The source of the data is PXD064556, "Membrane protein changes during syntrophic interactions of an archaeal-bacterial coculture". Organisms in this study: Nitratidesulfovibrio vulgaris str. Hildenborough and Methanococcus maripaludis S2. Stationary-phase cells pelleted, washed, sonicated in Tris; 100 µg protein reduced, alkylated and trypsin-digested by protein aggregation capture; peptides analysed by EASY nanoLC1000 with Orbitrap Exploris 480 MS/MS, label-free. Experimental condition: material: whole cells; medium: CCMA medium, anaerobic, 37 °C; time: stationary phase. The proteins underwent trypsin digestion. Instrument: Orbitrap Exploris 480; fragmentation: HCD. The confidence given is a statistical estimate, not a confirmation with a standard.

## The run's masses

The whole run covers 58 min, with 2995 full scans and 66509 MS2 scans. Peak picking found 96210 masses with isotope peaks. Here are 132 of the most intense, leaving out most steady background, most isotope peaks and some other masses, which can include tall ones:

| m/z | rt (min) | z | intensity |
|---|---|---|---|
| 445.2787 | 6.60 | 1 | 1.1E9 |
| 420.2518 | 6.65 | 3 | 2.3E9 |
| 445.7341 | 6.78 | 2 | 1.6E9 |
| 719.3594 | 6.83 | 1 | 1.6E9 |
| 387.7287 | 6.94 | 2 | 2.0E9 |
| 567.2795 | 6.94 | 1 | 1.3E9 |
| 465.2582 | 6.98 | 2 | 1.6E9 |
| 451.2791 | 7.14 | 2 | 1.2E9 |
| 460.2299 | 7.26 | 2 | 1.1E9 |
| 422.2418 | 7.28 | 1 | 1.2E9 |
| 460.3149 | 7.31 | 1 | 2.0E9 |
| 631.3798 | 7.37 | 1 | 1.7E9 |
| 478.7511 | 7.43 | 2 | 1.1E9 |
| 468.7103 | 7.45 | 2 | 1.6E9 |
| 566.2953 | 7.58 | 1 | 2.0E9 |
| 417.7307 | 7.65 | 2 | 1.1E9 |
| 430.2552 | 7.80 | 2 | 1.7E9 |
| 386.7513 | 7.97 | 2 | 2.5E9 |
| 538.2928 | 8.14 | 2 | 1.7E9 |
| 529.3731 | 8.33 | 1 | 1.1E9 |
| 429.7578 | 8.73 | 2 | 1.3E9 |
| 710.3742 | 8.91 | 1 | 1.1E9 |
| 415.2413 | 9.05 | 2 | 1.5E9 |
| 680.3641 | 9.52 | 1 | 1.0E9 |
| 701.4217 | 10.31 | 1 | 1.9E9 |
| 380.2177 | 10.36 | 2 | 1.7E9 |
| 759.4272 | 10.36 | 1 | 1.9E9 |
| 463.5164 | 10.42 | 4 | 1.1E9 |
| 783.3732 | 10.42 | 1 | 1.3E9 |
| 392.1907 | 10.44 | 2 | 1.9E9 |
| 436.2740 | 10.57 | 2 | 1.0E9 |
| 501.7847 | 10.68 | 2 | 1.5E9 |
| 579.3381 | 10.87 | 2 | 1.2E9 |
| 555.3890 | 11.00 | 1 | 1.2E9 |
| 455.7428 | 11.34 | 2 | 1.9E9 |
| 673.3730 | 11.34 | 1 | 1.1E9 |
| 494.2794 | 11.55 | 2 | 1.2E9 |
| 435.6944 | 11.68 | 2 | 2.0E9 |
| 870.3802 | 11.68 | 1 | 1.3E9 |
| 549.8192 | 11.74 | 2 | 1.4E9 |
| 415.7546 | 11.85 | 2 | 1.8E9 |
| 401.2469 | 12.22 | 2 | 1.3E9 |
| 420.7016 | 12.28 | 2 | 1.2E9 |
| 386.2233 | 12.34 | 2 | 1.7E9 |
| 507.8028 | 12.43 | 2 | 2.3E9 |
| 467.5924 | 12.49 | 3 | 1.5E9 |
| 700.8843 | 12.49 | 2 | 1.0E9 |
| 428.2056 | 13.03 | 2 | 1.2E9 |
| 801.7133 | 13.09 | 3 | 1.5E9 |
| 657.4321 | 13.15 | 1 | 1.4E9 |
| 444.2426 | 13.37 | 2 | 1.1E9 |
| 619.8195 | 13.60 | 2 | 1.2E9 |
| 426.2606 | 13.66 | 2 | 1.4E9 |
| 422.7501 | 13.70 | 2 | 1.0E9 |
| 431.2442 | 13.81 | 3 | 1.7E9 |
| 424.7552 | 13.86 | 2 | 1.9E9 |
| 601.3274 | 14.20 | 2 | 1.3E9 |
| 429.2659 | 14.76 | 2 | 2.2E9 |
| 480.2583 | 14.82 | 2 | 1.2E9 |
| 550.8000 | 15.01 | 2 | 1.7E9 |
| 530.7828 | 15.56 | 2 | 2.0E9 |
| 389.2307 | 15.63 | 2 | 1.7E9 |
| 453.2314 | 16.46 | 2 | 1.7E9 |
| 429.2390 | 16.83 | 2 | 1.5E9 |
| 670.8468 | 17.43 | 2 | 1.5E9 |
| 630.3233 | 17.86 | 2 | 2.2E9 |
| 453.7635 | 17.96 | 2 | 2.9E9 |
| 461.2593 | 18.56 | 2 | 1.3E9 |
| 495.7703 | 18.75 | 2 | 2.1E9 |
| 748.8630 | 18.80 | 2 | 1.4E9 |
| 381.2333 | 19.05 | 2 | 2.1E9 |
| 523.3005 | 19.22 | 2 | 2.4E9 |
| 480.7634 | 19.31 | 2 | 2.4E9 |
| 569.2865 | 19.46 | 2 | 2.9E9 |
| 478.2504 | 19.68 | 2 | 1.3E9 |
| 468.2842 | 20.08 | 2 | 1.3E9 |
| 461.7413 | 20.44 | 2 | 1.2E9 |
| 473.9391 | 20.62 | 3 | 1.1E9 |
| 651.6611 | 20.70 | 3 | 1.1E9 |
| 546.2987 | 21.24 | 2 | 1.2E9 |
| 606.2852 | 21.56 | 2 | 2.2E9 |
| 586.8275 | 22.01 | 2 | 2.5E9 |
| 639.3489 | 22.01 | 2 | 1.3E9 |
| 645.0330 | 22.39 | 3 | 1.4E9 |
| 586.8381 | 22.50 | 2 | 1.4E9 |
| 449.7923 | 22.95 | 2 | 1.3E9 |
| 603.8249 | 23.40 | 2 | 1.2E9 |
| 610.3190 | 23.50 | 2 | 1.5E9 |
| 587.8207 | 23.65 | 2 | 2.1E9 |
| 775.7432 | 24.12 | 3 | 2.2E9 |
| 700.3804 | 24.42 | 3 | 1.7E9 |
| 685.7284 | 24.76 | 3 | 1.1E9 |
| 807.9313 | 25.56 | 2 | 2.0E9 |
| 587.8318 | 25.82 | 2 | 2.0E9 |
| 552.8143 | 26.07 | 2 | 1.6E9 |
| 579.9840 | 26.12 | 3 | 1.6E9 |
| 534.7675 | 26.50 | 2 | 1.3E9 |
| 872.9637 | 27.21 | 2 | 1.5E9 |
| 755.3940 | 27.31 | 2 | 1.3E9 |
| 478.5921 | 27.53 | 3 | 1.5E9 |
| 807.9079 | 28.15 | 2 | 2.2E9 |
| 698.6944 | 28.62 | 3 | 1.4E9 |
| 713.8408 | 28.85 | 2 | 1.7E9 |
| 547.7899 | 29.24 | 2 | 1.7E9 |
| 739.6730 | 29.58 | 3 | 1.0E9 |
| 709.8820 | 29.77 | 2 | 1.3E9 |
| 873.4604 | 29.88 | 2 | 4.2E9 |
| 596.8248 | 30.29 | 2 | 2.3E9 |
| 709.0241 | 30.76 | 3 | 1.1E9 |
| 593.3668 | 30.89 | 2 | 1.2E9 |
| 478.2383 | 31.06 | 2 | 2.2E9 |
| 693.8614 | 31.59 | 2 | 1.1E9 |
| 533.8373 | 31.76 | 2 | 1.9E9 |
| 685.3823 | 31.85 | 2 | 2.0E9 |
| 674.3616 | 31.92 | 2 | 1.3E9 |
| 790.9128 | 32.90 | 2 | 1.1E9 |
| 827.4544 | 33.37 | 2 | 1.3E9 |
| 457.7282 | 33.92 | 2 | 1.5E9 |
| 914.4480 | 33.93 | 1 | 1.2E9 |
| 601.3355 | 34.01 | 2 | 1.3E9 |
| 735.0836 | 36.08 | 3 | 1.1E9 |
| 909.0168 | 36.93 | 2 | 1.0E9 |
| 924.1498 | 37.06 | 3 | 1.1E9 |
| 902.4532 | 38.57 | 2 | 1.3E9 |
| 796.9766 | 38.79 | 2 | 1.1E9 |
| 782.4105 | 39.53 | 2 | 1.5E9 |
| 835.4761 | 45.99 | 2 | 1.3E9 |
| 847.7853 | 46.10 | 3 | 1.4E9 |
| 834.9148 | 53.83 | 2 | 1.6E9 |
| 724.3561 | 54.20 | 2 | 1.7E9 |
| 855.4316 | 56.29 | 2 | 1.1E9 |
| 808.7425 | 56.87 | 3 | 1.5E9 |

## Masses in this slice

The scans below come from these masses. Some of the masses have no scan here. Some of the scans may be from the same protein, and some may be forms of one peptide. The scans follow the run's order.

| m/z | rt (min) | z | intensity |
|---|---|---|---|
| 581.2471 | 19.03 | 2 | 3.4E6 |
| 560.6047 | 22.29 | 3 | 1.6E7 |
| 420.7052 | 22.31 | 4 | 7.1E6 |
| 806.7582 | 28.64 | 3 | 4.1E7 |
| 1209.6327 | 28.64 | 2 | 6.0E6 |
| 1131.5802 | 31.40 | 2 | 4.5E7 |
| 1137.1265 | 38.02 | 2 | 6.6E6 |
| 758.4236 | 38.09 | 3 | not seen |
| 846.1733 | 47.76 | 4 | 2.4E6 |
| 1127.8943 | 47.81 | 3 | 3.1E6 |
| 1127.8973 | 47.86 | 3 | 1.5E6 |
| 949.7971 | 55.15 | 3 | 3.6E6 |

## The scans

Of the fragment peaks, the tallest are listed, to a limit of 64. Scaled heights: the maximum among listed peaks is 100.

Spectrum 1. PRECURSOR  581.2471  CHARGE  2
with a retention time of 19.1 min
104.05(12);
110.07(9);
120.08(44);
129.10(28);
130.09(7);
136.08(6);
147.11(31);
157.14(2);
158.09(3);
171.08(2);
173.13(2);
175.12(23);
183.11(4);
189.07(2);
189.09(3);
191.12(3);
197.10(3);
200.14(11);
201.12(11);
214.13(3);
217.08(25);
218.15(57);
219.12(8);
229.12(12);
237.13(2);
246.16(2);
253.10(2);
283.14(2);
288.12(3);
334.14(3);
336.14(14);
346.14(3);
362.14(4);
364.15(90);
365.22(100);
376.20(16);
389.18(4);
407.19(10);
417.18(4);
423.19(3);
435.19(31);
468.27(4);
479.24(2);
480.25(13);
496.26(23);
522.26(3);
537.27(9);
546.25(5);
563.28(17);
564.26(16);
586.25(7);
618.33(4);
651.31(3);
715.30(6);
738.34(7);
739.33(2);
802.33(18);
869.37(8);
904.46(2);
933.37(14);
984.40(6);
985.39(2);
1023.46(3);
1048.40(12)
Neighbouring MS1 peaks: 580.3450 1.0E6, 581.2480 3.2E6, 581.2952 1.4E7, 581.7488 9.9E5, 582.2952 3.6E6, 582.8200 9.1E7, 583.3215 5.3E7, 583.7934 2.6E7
Candidates, best first: {"LDMSEYM[Oxidation]EK": "99%"}
Fragment matches:
imm(M): 104.05
y1-H2O: 129.10
y1-NH3: 130.09
imm(Y): 136.08
y1: 147.11
a2: 201.12
b2: 229.12
y3: 423.19
y4-CH4SO: 522.26
y4: 586.25
y5: 715.30
y6-CH4SO: 738.34
y6: 802.33
y7-CH4SO: 869.37
y7: 933.37
y8-CH4SO: 984.40
y8: 1048.40

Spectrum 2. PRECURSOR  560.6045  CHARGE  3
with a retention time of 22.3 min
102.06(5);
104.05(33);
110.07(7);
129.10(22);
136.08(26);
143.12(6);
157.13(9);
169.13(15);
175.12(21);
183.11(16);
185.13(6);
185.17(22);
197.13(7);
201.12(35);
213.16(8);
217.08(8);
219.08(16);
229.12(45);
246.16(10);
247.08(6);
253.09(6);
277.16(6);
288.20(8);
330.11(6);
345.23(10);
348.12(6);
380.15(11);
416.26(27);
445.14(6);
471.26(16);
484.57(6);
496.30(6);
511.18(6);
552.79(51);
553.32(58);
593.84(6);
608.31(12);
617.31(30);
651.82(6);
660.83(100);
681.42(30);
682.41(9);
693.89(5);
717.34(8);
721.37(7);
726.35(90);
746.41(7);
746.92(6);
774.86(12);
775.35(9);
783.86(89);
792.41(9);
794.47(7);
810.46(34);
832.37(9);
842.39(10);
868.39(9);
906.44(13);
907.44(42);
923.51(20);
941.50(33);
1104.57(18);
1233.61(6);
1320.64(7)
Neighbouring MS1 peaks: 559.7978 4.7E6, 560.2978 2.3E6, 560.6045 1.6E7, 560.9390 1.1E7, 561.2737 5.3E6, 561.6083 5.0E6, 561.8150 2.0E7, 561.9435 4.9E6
Against scan 1, the neutral mass is about 518.31 Da heavier. The peaks in common include scan 1's b2. Moved by the same mass: that scan's y3 to 941.50 (y8 here), y4 to 1104.57 (y9 here), y5 to 1233.61 (y10 here), y6 to 1320.64 (y11 here).
Candidates, best first: {"LDMSEYMEKHAVAR": "99%"}
Fragment matches:
imm(E): 102.06
imm(M): 104.05
imm(H): 110.07
imm(Y): 136.08
y1: 175.12
a2: 201.12
internal-SE: 217.08
internal-MS: 219.08
b2: 229.12
y2: 246.16
internal-DM: 247.08
y5++: 277.16
internal-MSE-H2O: 330.11
y3: 345.23
internal-MSE: 348.12
internal-SEY: 380.15
y4: 416.26
y8++: 471.26
y12+++: 484.57
y9++: 552.79
y5: 553.32
y10-H2O++: 608.31
y10++: 617.31
y11-H2O++: 651.82
y11++: 660.83
y6: 681.42
y12-H2O++: 717.34
y12++: 726.35
y13-H2O++: 774.86
y13-NH3++: 775.35
y13++: 783.86
y7: 810.46
y8: 941.50
y9: 1104.57
y10: 1233.61
y11: 1320.64

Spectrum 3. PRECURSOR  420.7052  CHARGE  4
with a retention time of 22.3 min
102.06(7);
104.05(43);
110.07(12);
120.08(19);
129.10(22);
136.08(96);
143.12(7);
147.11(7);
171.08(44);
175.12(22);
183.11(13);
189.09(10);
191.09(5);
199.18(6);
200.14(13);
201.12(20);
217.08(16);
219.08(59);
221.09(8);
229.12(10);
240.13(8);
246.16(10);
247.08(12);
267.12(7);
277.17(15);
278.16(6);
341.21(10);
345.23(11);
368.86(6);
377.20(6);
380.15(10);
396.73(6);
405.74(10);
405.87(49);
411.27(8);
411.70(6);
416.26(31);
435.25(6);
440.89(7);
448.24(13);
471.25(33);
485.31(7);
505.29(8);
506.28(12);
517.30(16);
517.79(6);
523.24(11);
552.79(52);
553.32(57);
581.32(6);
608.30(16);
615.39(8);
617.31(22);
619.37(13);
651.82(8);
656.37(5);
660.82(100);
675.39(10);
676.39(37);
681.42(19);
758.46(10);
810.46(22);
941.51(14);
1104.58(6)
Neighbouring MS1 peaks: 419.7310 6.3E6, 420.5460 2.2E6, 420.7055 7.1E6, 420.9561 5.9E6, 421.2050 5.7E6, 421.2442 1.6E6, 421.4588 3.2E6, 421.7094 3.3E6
The same neutral mass as scan 2, in a different charge state and at about the same time. Recurring here: that scan's y6, y7, y8, y8++, y9, y9++, y10++ and y11++.
Candidates, best first: {"LDMSEYMEKHAVAR": "99%"}
Fragment matches:
imm(E): 102.06
imm(M): 104.05
imm(H): 110.07
imm(Y): 136.08
y1: 175.12
internal-SE-CO: 189.09
internal-MS-CO: 191.09
a2: 201.12
internal-SE: 217.08
internal-MS: 219.08
b2: 229.12
y2: 246.16
internal-DM: 247.08
y5++: 277.17
y6++: 341.21
y3: 345.23
y9+++: 368.86
internal-SEY: 380.15
y7-H2O++: 396.73
y7++: 405.74
y4: 416.26
y11+++: 440.89
y8++: 471.25
y9++: 552.79
y5: 553.32
y10-H2O++: 608.30
y10++: 617.31
y11-H2O++: 651.82
y11++: 660.82
y6: 681.42
y7: 810.46
y8: 941.51
y9: 1104.58

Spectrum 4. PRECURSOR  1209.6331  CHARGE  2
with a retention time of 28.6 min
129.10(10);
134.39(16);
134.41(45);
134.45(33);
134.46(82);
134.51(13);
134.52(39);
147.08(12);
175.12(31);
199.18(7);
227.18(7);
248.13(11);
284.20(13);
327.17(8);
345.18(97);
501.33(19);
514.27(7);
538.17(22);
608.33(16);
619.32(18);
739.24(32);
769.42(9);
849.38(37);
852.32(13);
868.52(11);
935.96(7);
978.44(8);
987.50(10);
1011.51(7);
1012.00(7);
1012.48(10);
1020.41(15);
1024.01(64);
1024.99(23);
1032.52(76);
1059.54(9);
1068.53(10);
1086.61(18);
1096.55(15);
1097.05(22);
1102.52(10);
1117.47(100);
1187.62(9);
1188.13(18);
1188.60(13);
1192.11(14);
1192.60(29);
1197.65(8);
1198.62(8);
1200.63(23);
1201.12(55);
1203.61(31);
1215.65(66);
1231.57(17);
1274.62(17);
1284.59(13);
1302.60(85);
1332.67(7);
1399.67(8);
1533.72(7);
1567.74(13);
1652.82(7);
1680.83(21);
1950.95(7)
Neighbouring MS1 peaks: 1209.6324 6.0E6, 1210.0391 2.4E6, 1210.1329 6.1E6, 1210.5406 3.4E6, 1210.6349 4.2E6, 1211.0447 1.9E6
Candidates, best first: {"LIGAPPGYVGYDEGGQLTEAVRR": "90%"}
Fragment matches:
y1: 175.12
a2: 199.18
b2: 227.18
b3: 284.20
y4: 501.33
internal-PPGYV: 514.27
y11++: 608.33
b8: 769.42
y19-NH3++: 1024.01
y19++: 1032.52
y10: 1086.61
y21++: 1096.55
y21++ isotope: 1097.05
y11-H2O: 1197.65
y11-NH3: 1198.62
precursor-H2O++: 1200.63
precursor-NH3++: 1201.12
b12: 1203.61
y11: 1215.65
b13: 1332.67
y14-NH3: 1533.72

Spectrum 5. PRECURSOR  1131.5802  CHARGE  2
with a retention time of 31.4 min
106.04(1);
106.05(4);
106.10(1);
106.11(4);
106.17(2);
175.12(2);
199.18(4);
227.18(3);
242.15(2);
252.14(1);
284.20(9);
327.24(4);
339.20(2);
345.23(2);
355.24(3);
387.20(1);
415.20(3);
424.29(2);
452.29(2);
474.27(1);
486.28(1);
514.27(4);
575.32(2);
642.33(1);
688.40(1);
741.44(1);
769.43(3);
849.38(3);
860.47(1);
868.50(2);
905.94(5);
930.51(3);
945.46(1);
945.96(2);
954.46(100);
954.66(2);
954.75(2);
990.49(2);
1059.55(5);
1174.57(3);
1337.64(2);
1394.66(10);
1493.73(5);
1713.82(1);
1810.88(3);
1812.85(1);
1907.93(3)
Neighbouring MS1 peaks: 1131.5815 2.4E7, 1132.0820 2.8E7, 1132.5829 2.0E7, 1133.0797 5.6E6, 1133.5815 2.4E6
Against scan 4, the neutral mass is about 156.11 Da lighter. Shared peaks include that scan's b2, b3, b8 and y1. Moved by the same mass, divided by the ion's charge: scan 4's y4 to 345.23 (y3 here), y10 to 930.51 (y9 here), y11 to 1059.55 (y10 here), y19++ to 954.46 (y18++ here).
Candidates, best first: {"LIGAPPGYVGYDEGGQLTEAVR": "99%"}
Fragment matches:
y1: 175.12
a2: 199.18
b2: 227.18
internal-QL: 242.15
internal-PPG: 252.14
b3: 284.20
a4: 327.24
internal-IGAP: 339.20
y3: 345.23
b4: 355.24
internal-PPGY: 415.20
a5: 424.29
b5: 452.29
y4: 474.27
internal-PPGYV: 514.27
y5: 575.32
y6: 688.40
a8: 741.44
b8: 769.43
b9: 868.50
y17++: 905.94
y9: 930.51
y18-H2O++: 945.46
y18-NH3++: 945.96
y18++: 954.46
y10: 1059.55
y11: 1174.57
y12: 1337.64
y13: 1394.66
y14: 1493.73
y16: 1713.82
y17: 1810.88
y18: 1907.93

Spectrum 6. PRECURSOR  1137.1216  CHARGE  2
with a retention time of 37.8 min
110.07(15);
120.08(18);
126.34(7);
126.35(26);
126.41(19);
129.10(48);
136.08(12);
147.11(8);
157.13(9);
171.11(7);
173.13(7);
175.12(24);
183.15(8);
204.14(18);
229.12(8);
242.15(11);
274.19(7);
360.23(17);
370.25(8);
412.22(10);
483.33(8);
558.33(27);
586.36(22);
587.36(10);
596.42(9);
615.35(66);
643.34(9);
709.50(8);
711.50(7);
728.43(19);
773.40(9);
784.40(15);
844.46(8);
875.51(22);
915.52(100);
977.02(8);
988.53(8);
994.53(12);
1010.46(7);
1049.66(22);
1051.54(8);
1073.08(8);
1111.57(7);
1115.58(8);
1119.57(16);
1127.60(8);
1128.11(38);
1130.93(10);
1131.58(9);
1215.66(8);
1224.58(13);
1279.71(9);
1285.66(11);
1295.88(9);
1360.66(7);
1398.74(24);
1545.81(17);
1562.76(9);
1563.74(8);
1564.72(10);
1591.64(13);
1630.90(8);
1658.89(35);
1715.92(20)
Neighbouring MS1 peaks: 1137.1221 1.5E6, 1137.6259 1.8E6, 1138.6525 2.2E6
Candidates, best first: {"AGLSDPSRPIGSFIFLGPTGVGK": "99%"}
Fragment matches:
imm(F): 120.08
y1-H2O: 129.10
y1: 147.11
internal-GL: 171.11
y2: 204.14
b3: 242.15
y4: 360.23
internal-PTGVG: 412.22
y6: 558.33
y7: 615.35
b13++: 643.34
y8: 728.43
b15++: 773.40
b8: 784.40
y9: 875.51
y18++: 915.52
b20-H2O++: 977.02
b10: 994.53
y21++: 1073.08
precursor-H2O++: 1128.11
y13: 1279.71
b13: 1285.66
b14: 1398.74
b15: 1545.81
a16: 1630.90
b16: 1658.89
b17: 1715.92

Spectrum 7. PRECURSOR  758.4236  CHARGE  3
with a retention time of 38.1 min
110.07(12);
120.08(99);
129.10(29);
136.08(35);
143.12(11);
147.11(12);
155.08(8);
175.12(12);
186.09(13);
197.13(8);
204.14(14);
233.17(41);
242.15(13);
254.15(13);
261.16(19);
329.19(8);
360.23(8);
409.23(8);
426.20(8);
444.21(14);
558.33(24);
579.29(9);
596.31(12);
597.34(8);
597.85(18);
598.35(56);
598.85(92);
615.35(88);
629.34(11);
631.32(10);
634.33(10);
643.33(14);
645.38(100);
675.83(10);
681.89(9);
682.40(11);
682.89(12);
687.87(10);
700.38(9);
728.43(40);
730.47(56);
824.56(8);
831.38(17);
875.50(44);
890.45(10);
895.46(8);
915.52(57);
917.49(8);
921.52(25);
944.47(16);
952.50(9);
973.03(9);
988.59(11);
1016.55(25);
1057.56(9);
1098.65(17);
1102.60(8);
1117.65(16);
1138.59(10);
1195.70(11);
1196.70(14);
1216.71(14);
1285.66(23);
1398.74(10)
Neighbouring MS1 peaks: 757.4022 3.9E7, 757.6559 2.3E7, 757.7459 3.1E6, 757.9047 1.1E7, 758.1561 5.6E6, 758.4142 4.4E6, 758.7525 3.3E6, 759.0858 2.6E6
Same neutral mass as scan 6, at another charge and at about the same time. The peaks in common include scan 6's y1, y2, y4, y6, y7, y8, y9 and y18++.
Candidates, best first: {"AGLSDPSRPIGSFIFLGPTGVGK": "99%"}
Fragment matches:
imm(F): 120.08
y1-H2O: 129.10
y1: 147.11
internal-GP: 155.08
y2: 204.14
internal-FI-CO: 233.17
b3: 242.15
internal-FI: 261.16
b4: 329.19
y4: 360.23
b5-H2O: 426.20
b5: 444.21
y6: 558.33
y7-H2O: 597.34
y7: 615.35
b13-H2O++: 634.33
b13++: 643.33
y8: 728.43
y9: 875.50
y18++: 915.52
y19++: 973.03
y10: 988.59
y20++: 1016.55
y11-H2O: 1117.65
b12: 1138.59
b13: 1285.66
b14: 1398.74

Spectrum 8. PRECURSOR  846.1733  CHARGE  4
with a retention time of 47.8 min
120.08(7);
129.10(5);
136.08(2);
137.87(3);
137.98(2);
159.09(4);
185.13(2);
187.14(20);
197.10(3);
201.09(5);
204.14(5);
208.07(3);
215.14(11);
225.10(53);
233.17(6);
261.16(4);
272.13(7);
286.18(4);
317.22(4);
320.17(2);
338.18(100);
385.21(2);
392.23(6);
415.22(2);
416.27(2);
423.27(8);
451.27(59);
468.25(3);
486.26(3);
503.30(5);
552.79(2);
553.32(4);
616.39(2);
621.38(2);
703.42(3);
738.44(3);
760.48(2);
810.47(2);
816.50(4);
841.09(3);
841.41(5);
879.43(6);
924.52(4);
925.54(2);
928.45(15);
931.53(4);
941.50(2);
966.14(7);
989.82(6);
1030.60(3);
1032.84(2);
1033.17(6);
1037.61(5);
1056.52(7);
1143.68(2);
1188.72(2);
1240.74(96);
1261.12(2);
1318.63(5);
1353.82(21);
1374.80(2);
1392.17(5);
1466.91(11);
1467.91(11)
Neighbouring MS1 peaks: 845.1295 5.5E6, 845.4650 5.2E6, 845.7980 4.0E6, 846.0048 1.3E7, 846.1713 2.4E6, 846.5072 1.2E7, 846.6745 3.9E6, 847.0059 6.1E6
Relative to scan 3, the neutral mass is about 1701.87 Da heavier. The peaks in common include scan 3's y4, y5, y7, y8 and y9++.
Candidates, best first: {"TLAEALFDTEENIVRLDMSEYMEKHAVAR": "90%"}
Fragment matches:
imm(F): 120.08
imm(Y): 136.08
a2: 187.14
b2: 215.14
internal-AEA: 272.13
b3: 286.18
internal-LAEA: 385.21
b4: 415.22
y4: 416.27
b5-H2O: 468.25
b5: 486.26
y9++: 552.79
y5: 553.32
y7: 810.47
y21+++: 841.09
y22+++: 879.43
y23+++: 928.45
y8: 941.50
y24+++: 966.14
y25+++: 989.82
y26+++: 1032.84
y26+++ isotope: 1033.17
y27+++: 1056.52
y21++: 1261.12
y22++: 1318.63
y23++: 1392.17
Probable second peptide in the scan: SHIIPLVDLSLWLGK/2 at m/z 846.01, with y2 204.14, b2 225.10, y3 317.22, b3 338.18, b4 451.27, y4 503.30, y5 616.39, y6 703.42, b7 760.48, y7 816.50, y8 931.53, y9 1030.60, y10 1143.68, y11 1240.74, y12 1353.82, y13 1466.91

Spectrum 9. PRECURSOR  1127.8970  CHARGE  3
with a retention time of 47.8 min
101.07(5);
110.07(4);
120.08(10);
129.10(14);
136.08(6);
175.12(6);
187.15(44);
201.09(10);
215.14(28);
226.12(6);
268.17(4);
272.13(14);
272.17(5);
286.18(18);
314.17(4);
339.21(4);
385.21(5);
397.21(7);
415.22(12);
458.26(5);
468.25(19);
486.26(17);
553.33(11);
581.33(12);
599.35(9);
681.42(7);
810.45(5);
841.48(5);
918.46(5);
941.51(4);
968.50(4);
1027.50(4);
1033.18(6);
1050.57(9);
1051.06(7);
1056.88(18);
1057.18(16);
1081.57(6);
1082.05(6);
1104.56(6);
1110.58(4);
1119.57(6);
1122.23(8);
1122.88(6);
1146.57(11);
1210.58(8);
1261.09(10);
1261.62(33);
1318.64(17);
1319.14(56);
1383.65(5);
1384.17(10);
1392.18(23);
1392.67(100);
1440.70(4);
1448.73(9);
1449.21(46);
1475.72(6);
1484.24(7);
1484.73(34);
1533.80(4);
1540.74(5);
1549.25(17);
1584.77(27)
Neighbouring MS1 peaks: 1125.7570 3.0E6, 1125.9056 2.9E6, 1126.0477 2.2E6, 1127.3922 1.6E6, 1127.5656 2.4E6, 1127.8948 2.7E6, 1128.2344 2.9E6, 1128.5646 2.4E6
The same neutral mass as scan 8, in a different charge state and at about the same time. Recurring here: scan 8's b2, b3, b4, b5, y5, y8, y22++ and y23++.
Candidates, best first: {"TLAEALFDTEENIVRLDMSEYMEKHAVAR": "99%"}
Fragment matches:
imm(H): 110.07
imm(F): 120.08
imm(Y): 136.08
y1: 175.12
a2: 187.15
b2: 215.14
b3-H2O: 268.17
internal-AEA: 272.13
b3: 286.18
internal-LAE: 314.17
internal-LAEA: 385.21
b4-H2O: 397.21
b4: 415.22
a5: 458.26
b5-H2O: 468.25
b5: 486.26
y5: 553.33
b6-H2O: 581.33
b6: 599.35
y6: 681.42
y7: 810.45
y15++: 918.46
y8: 941.51
y18++: 1081.57
y9: 1104.56
precursor-NH3+++: 1122.23
y20++: 1210.58
y22++: 1318.64
y23-NH3++: 1383.65
y23++: 1392.18
y24++: 1448.73
y25-NH3++: 1475.72
y25++: 1484.24

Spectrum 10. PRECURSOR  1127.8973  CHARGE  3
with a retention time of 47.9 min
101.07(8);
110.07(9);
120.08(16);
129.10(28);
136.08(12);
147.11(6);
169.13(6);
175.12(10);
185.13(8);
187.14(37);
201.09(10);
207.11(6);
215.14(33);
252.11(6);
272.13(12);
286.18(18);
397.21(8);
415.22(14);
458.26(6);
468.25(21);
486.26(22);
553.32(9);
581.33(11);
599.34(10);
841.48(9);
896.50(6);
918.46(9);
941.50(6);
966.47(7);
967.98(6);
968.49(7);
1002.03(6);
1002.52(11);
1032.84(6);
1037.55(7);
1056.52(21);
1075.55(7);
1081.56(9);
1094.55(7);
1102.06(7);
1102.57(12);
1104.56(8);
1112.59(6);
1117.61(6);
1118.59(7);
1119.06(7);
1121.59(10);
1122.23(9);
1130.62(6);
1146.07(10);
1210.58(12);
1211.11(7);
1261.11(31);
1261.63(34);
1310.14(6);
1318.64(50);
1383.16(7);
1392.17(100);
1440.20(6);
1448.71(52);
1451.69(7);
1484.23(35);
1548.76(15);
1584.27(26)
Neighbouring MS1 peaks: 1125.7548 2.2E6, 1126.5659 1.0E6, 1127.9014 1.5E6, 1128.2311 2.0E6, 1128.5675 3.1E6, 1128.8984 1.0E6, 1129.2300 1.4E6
The same precursor as scan 9 and at about the same time. Shared peaks include that scan's y9, y15++, y18++, y20++, y22++, y23++, y24++ and y25++.
Candidates, best first: {"TLAEALFDTEENIVRLDMSEYMEKHAVAR": "99%"}
Fragment matches:
imm(H): 110.07
imm(F): 120.08
imm(Y): 136.08
y1: 175.12
internal-LA: 185.13
a2: 187.14
internal-AE: 201.09
b2: 215.14
internal-AEA: 272.13
b3: 286.18
b4-H2O: 397.21
b4: 415.22
a5: 458.26
b5-H2O: 468.25
b5: 486.26
y5: 553.32
b6-H2O: 581.33
b6: 599.34
y15++: 918.46
y8: 941.50
y16++: 967.98
y27+++: 1056.52
y18++: 1081.56
y9: 1104.56
precursor-NH3+++: 1122.23
y19++: 1146.07
y20++: 1210.58
y21++: 1261.11
y22++: 1318.64
y23-H2O++: 1383.16
y23++: 1392.17
y24-NH3++: 1440.20
y24++: 1448.71
y12: 1451.69
y25++: 1484.23
y26++: 1548.76
y27++: 1584.27

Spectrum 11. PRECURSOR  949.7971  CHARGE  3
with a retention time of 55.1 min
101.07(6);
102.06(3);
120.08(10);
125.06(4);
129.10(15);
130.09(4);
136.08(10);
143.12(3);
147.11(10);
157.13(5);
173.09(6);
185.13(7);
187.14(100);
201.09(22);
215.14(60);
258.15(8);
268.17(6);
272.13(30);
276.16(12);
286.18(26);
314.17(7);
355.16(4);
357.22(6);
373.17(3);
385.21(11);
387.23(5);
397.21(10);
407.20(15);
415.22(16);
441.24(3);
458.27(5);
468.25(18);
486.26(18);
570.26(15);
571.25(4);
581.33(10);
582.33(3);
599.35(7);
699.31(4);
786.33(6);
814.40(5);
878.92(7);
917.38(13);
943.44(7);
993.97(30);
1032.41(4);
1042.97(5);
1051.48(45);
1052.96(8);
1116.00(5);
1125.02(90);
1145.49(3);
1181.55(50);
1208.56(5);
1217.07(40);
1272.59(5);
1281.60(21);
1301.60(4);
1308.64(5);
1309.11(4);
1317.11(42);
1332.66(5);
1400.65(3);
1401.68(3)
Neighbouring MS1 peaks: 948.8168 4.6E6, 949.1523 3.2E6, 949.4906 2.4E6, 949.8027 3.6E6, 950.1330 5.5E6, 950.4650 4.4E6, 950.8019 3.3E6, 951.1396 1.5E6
Compared with scan 8, the neutral mass is about 534.29 Da lighter. The peaks in common include that scan's b2, b3, b4 and b5. Moved by the same mass, divided by the ion's charge: scan 8's y21++ to 993.97 (y16++ here), y22++ to 1051.48 (y17++ here), y23++ to 1125.02 (y18++ here).
Candidates, best first: {"TLAEALFDTEENIVRLDMSEYMEK": "99%"}
Fragment matches:
imm(E): 102.06
imm(F): 120.08
y1-H2O: 129.10
y1-NH3: 130.09
imm(Y): 136.08
y1: 147.11
internal-LA-CO: 157.13
internal-AE-CO: 173.09
internal-LA: 185.13
a2: 187.14
internal-AE: 201.09
b2: 215.14
y2-H2O: 258.15
b3-H2O: 268.17
internal-AEA: 272.13
y2: 276.16
b3: 286.18
internal-LAE: 314.17
internal-LAEA: 385.21
a4: 387.23
b4-H2O: 397.21
y3: 407.20
b4: 415.22
a5: 458.27
b5-H2O: 468.25
b5: 486.26
y4: 570.26
b6-H2O: 581.33
b6: 599.35
y5: 699.31
y6: 786.33
y13++: 814.40
y14++: 878.92
y7: 917.38
y15++: 943.44
y16++: 993.97
y8: 1032.41
y17-NH3++: 1042.97
y17++: 1051.48
y18-H2O++: 1116.00
y18++: 1125.02
y9: 1145.49
y19++: 1181.55
y20-NH3++: 1208.56
y20++: 1217.07
y21-H2O++: 1272.59
y21++: 1281.60
y10: 1301.60
y22++: 1317.11
y11: 1400.65

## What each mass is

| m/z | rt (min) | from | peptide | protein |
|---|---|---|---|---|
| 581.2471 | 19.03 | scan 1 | LDMSEYM[Oxidation]EK | clpB |
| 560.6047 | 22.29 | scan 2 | LDMSEYMEKHAVAR | clpB |
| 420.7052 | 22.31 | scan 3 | LDMSEYMEKHAVAR | clpB |
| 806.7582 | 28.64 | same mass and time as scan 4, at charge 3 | LIGAPPGYVGYDEGGQLTEAVRR | clpB |
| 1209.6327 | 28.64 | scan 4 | LIGAPPGYVGYDEGGQLTEAVRR | clpB |
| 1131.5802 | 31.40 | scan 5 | LIGAPPGYVGYDEGGQLTEAVR | clpB |
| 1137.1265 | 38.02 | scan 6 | AGLSDPSRPIGSFIFLGPTGVGK | clpB |
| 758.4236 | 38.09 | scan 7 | AGLSDPSRPIGSFIFLGPTGVGK | clpB |
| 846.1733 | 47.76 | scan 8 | TLAEALFDTEENIVRLDMSEYMEKHAVAR | clpB |
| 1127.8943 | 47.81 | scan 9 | TLAEALFDTEENIVRLDMSEYMEKHAVAR | clpB |
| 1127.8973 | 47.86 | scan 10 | TLAEALFDTEENIVRLDMSEYMEKHAVAR | clpB |
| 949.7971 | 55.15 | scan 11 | TLAEALFDTEENIVRLDMSEYMEK | clpB |

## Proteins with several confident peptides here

- Scans 1, 2, 3, 4, 5, 6, 7, 8, 9, 10 and 11: 7 peptides of Chaperone protein ClpB (clpB, Q72AW6, Nitratidesulfovibrio vulgaris). These scans cover residues 594-616 and 622-673 of its 865 residues.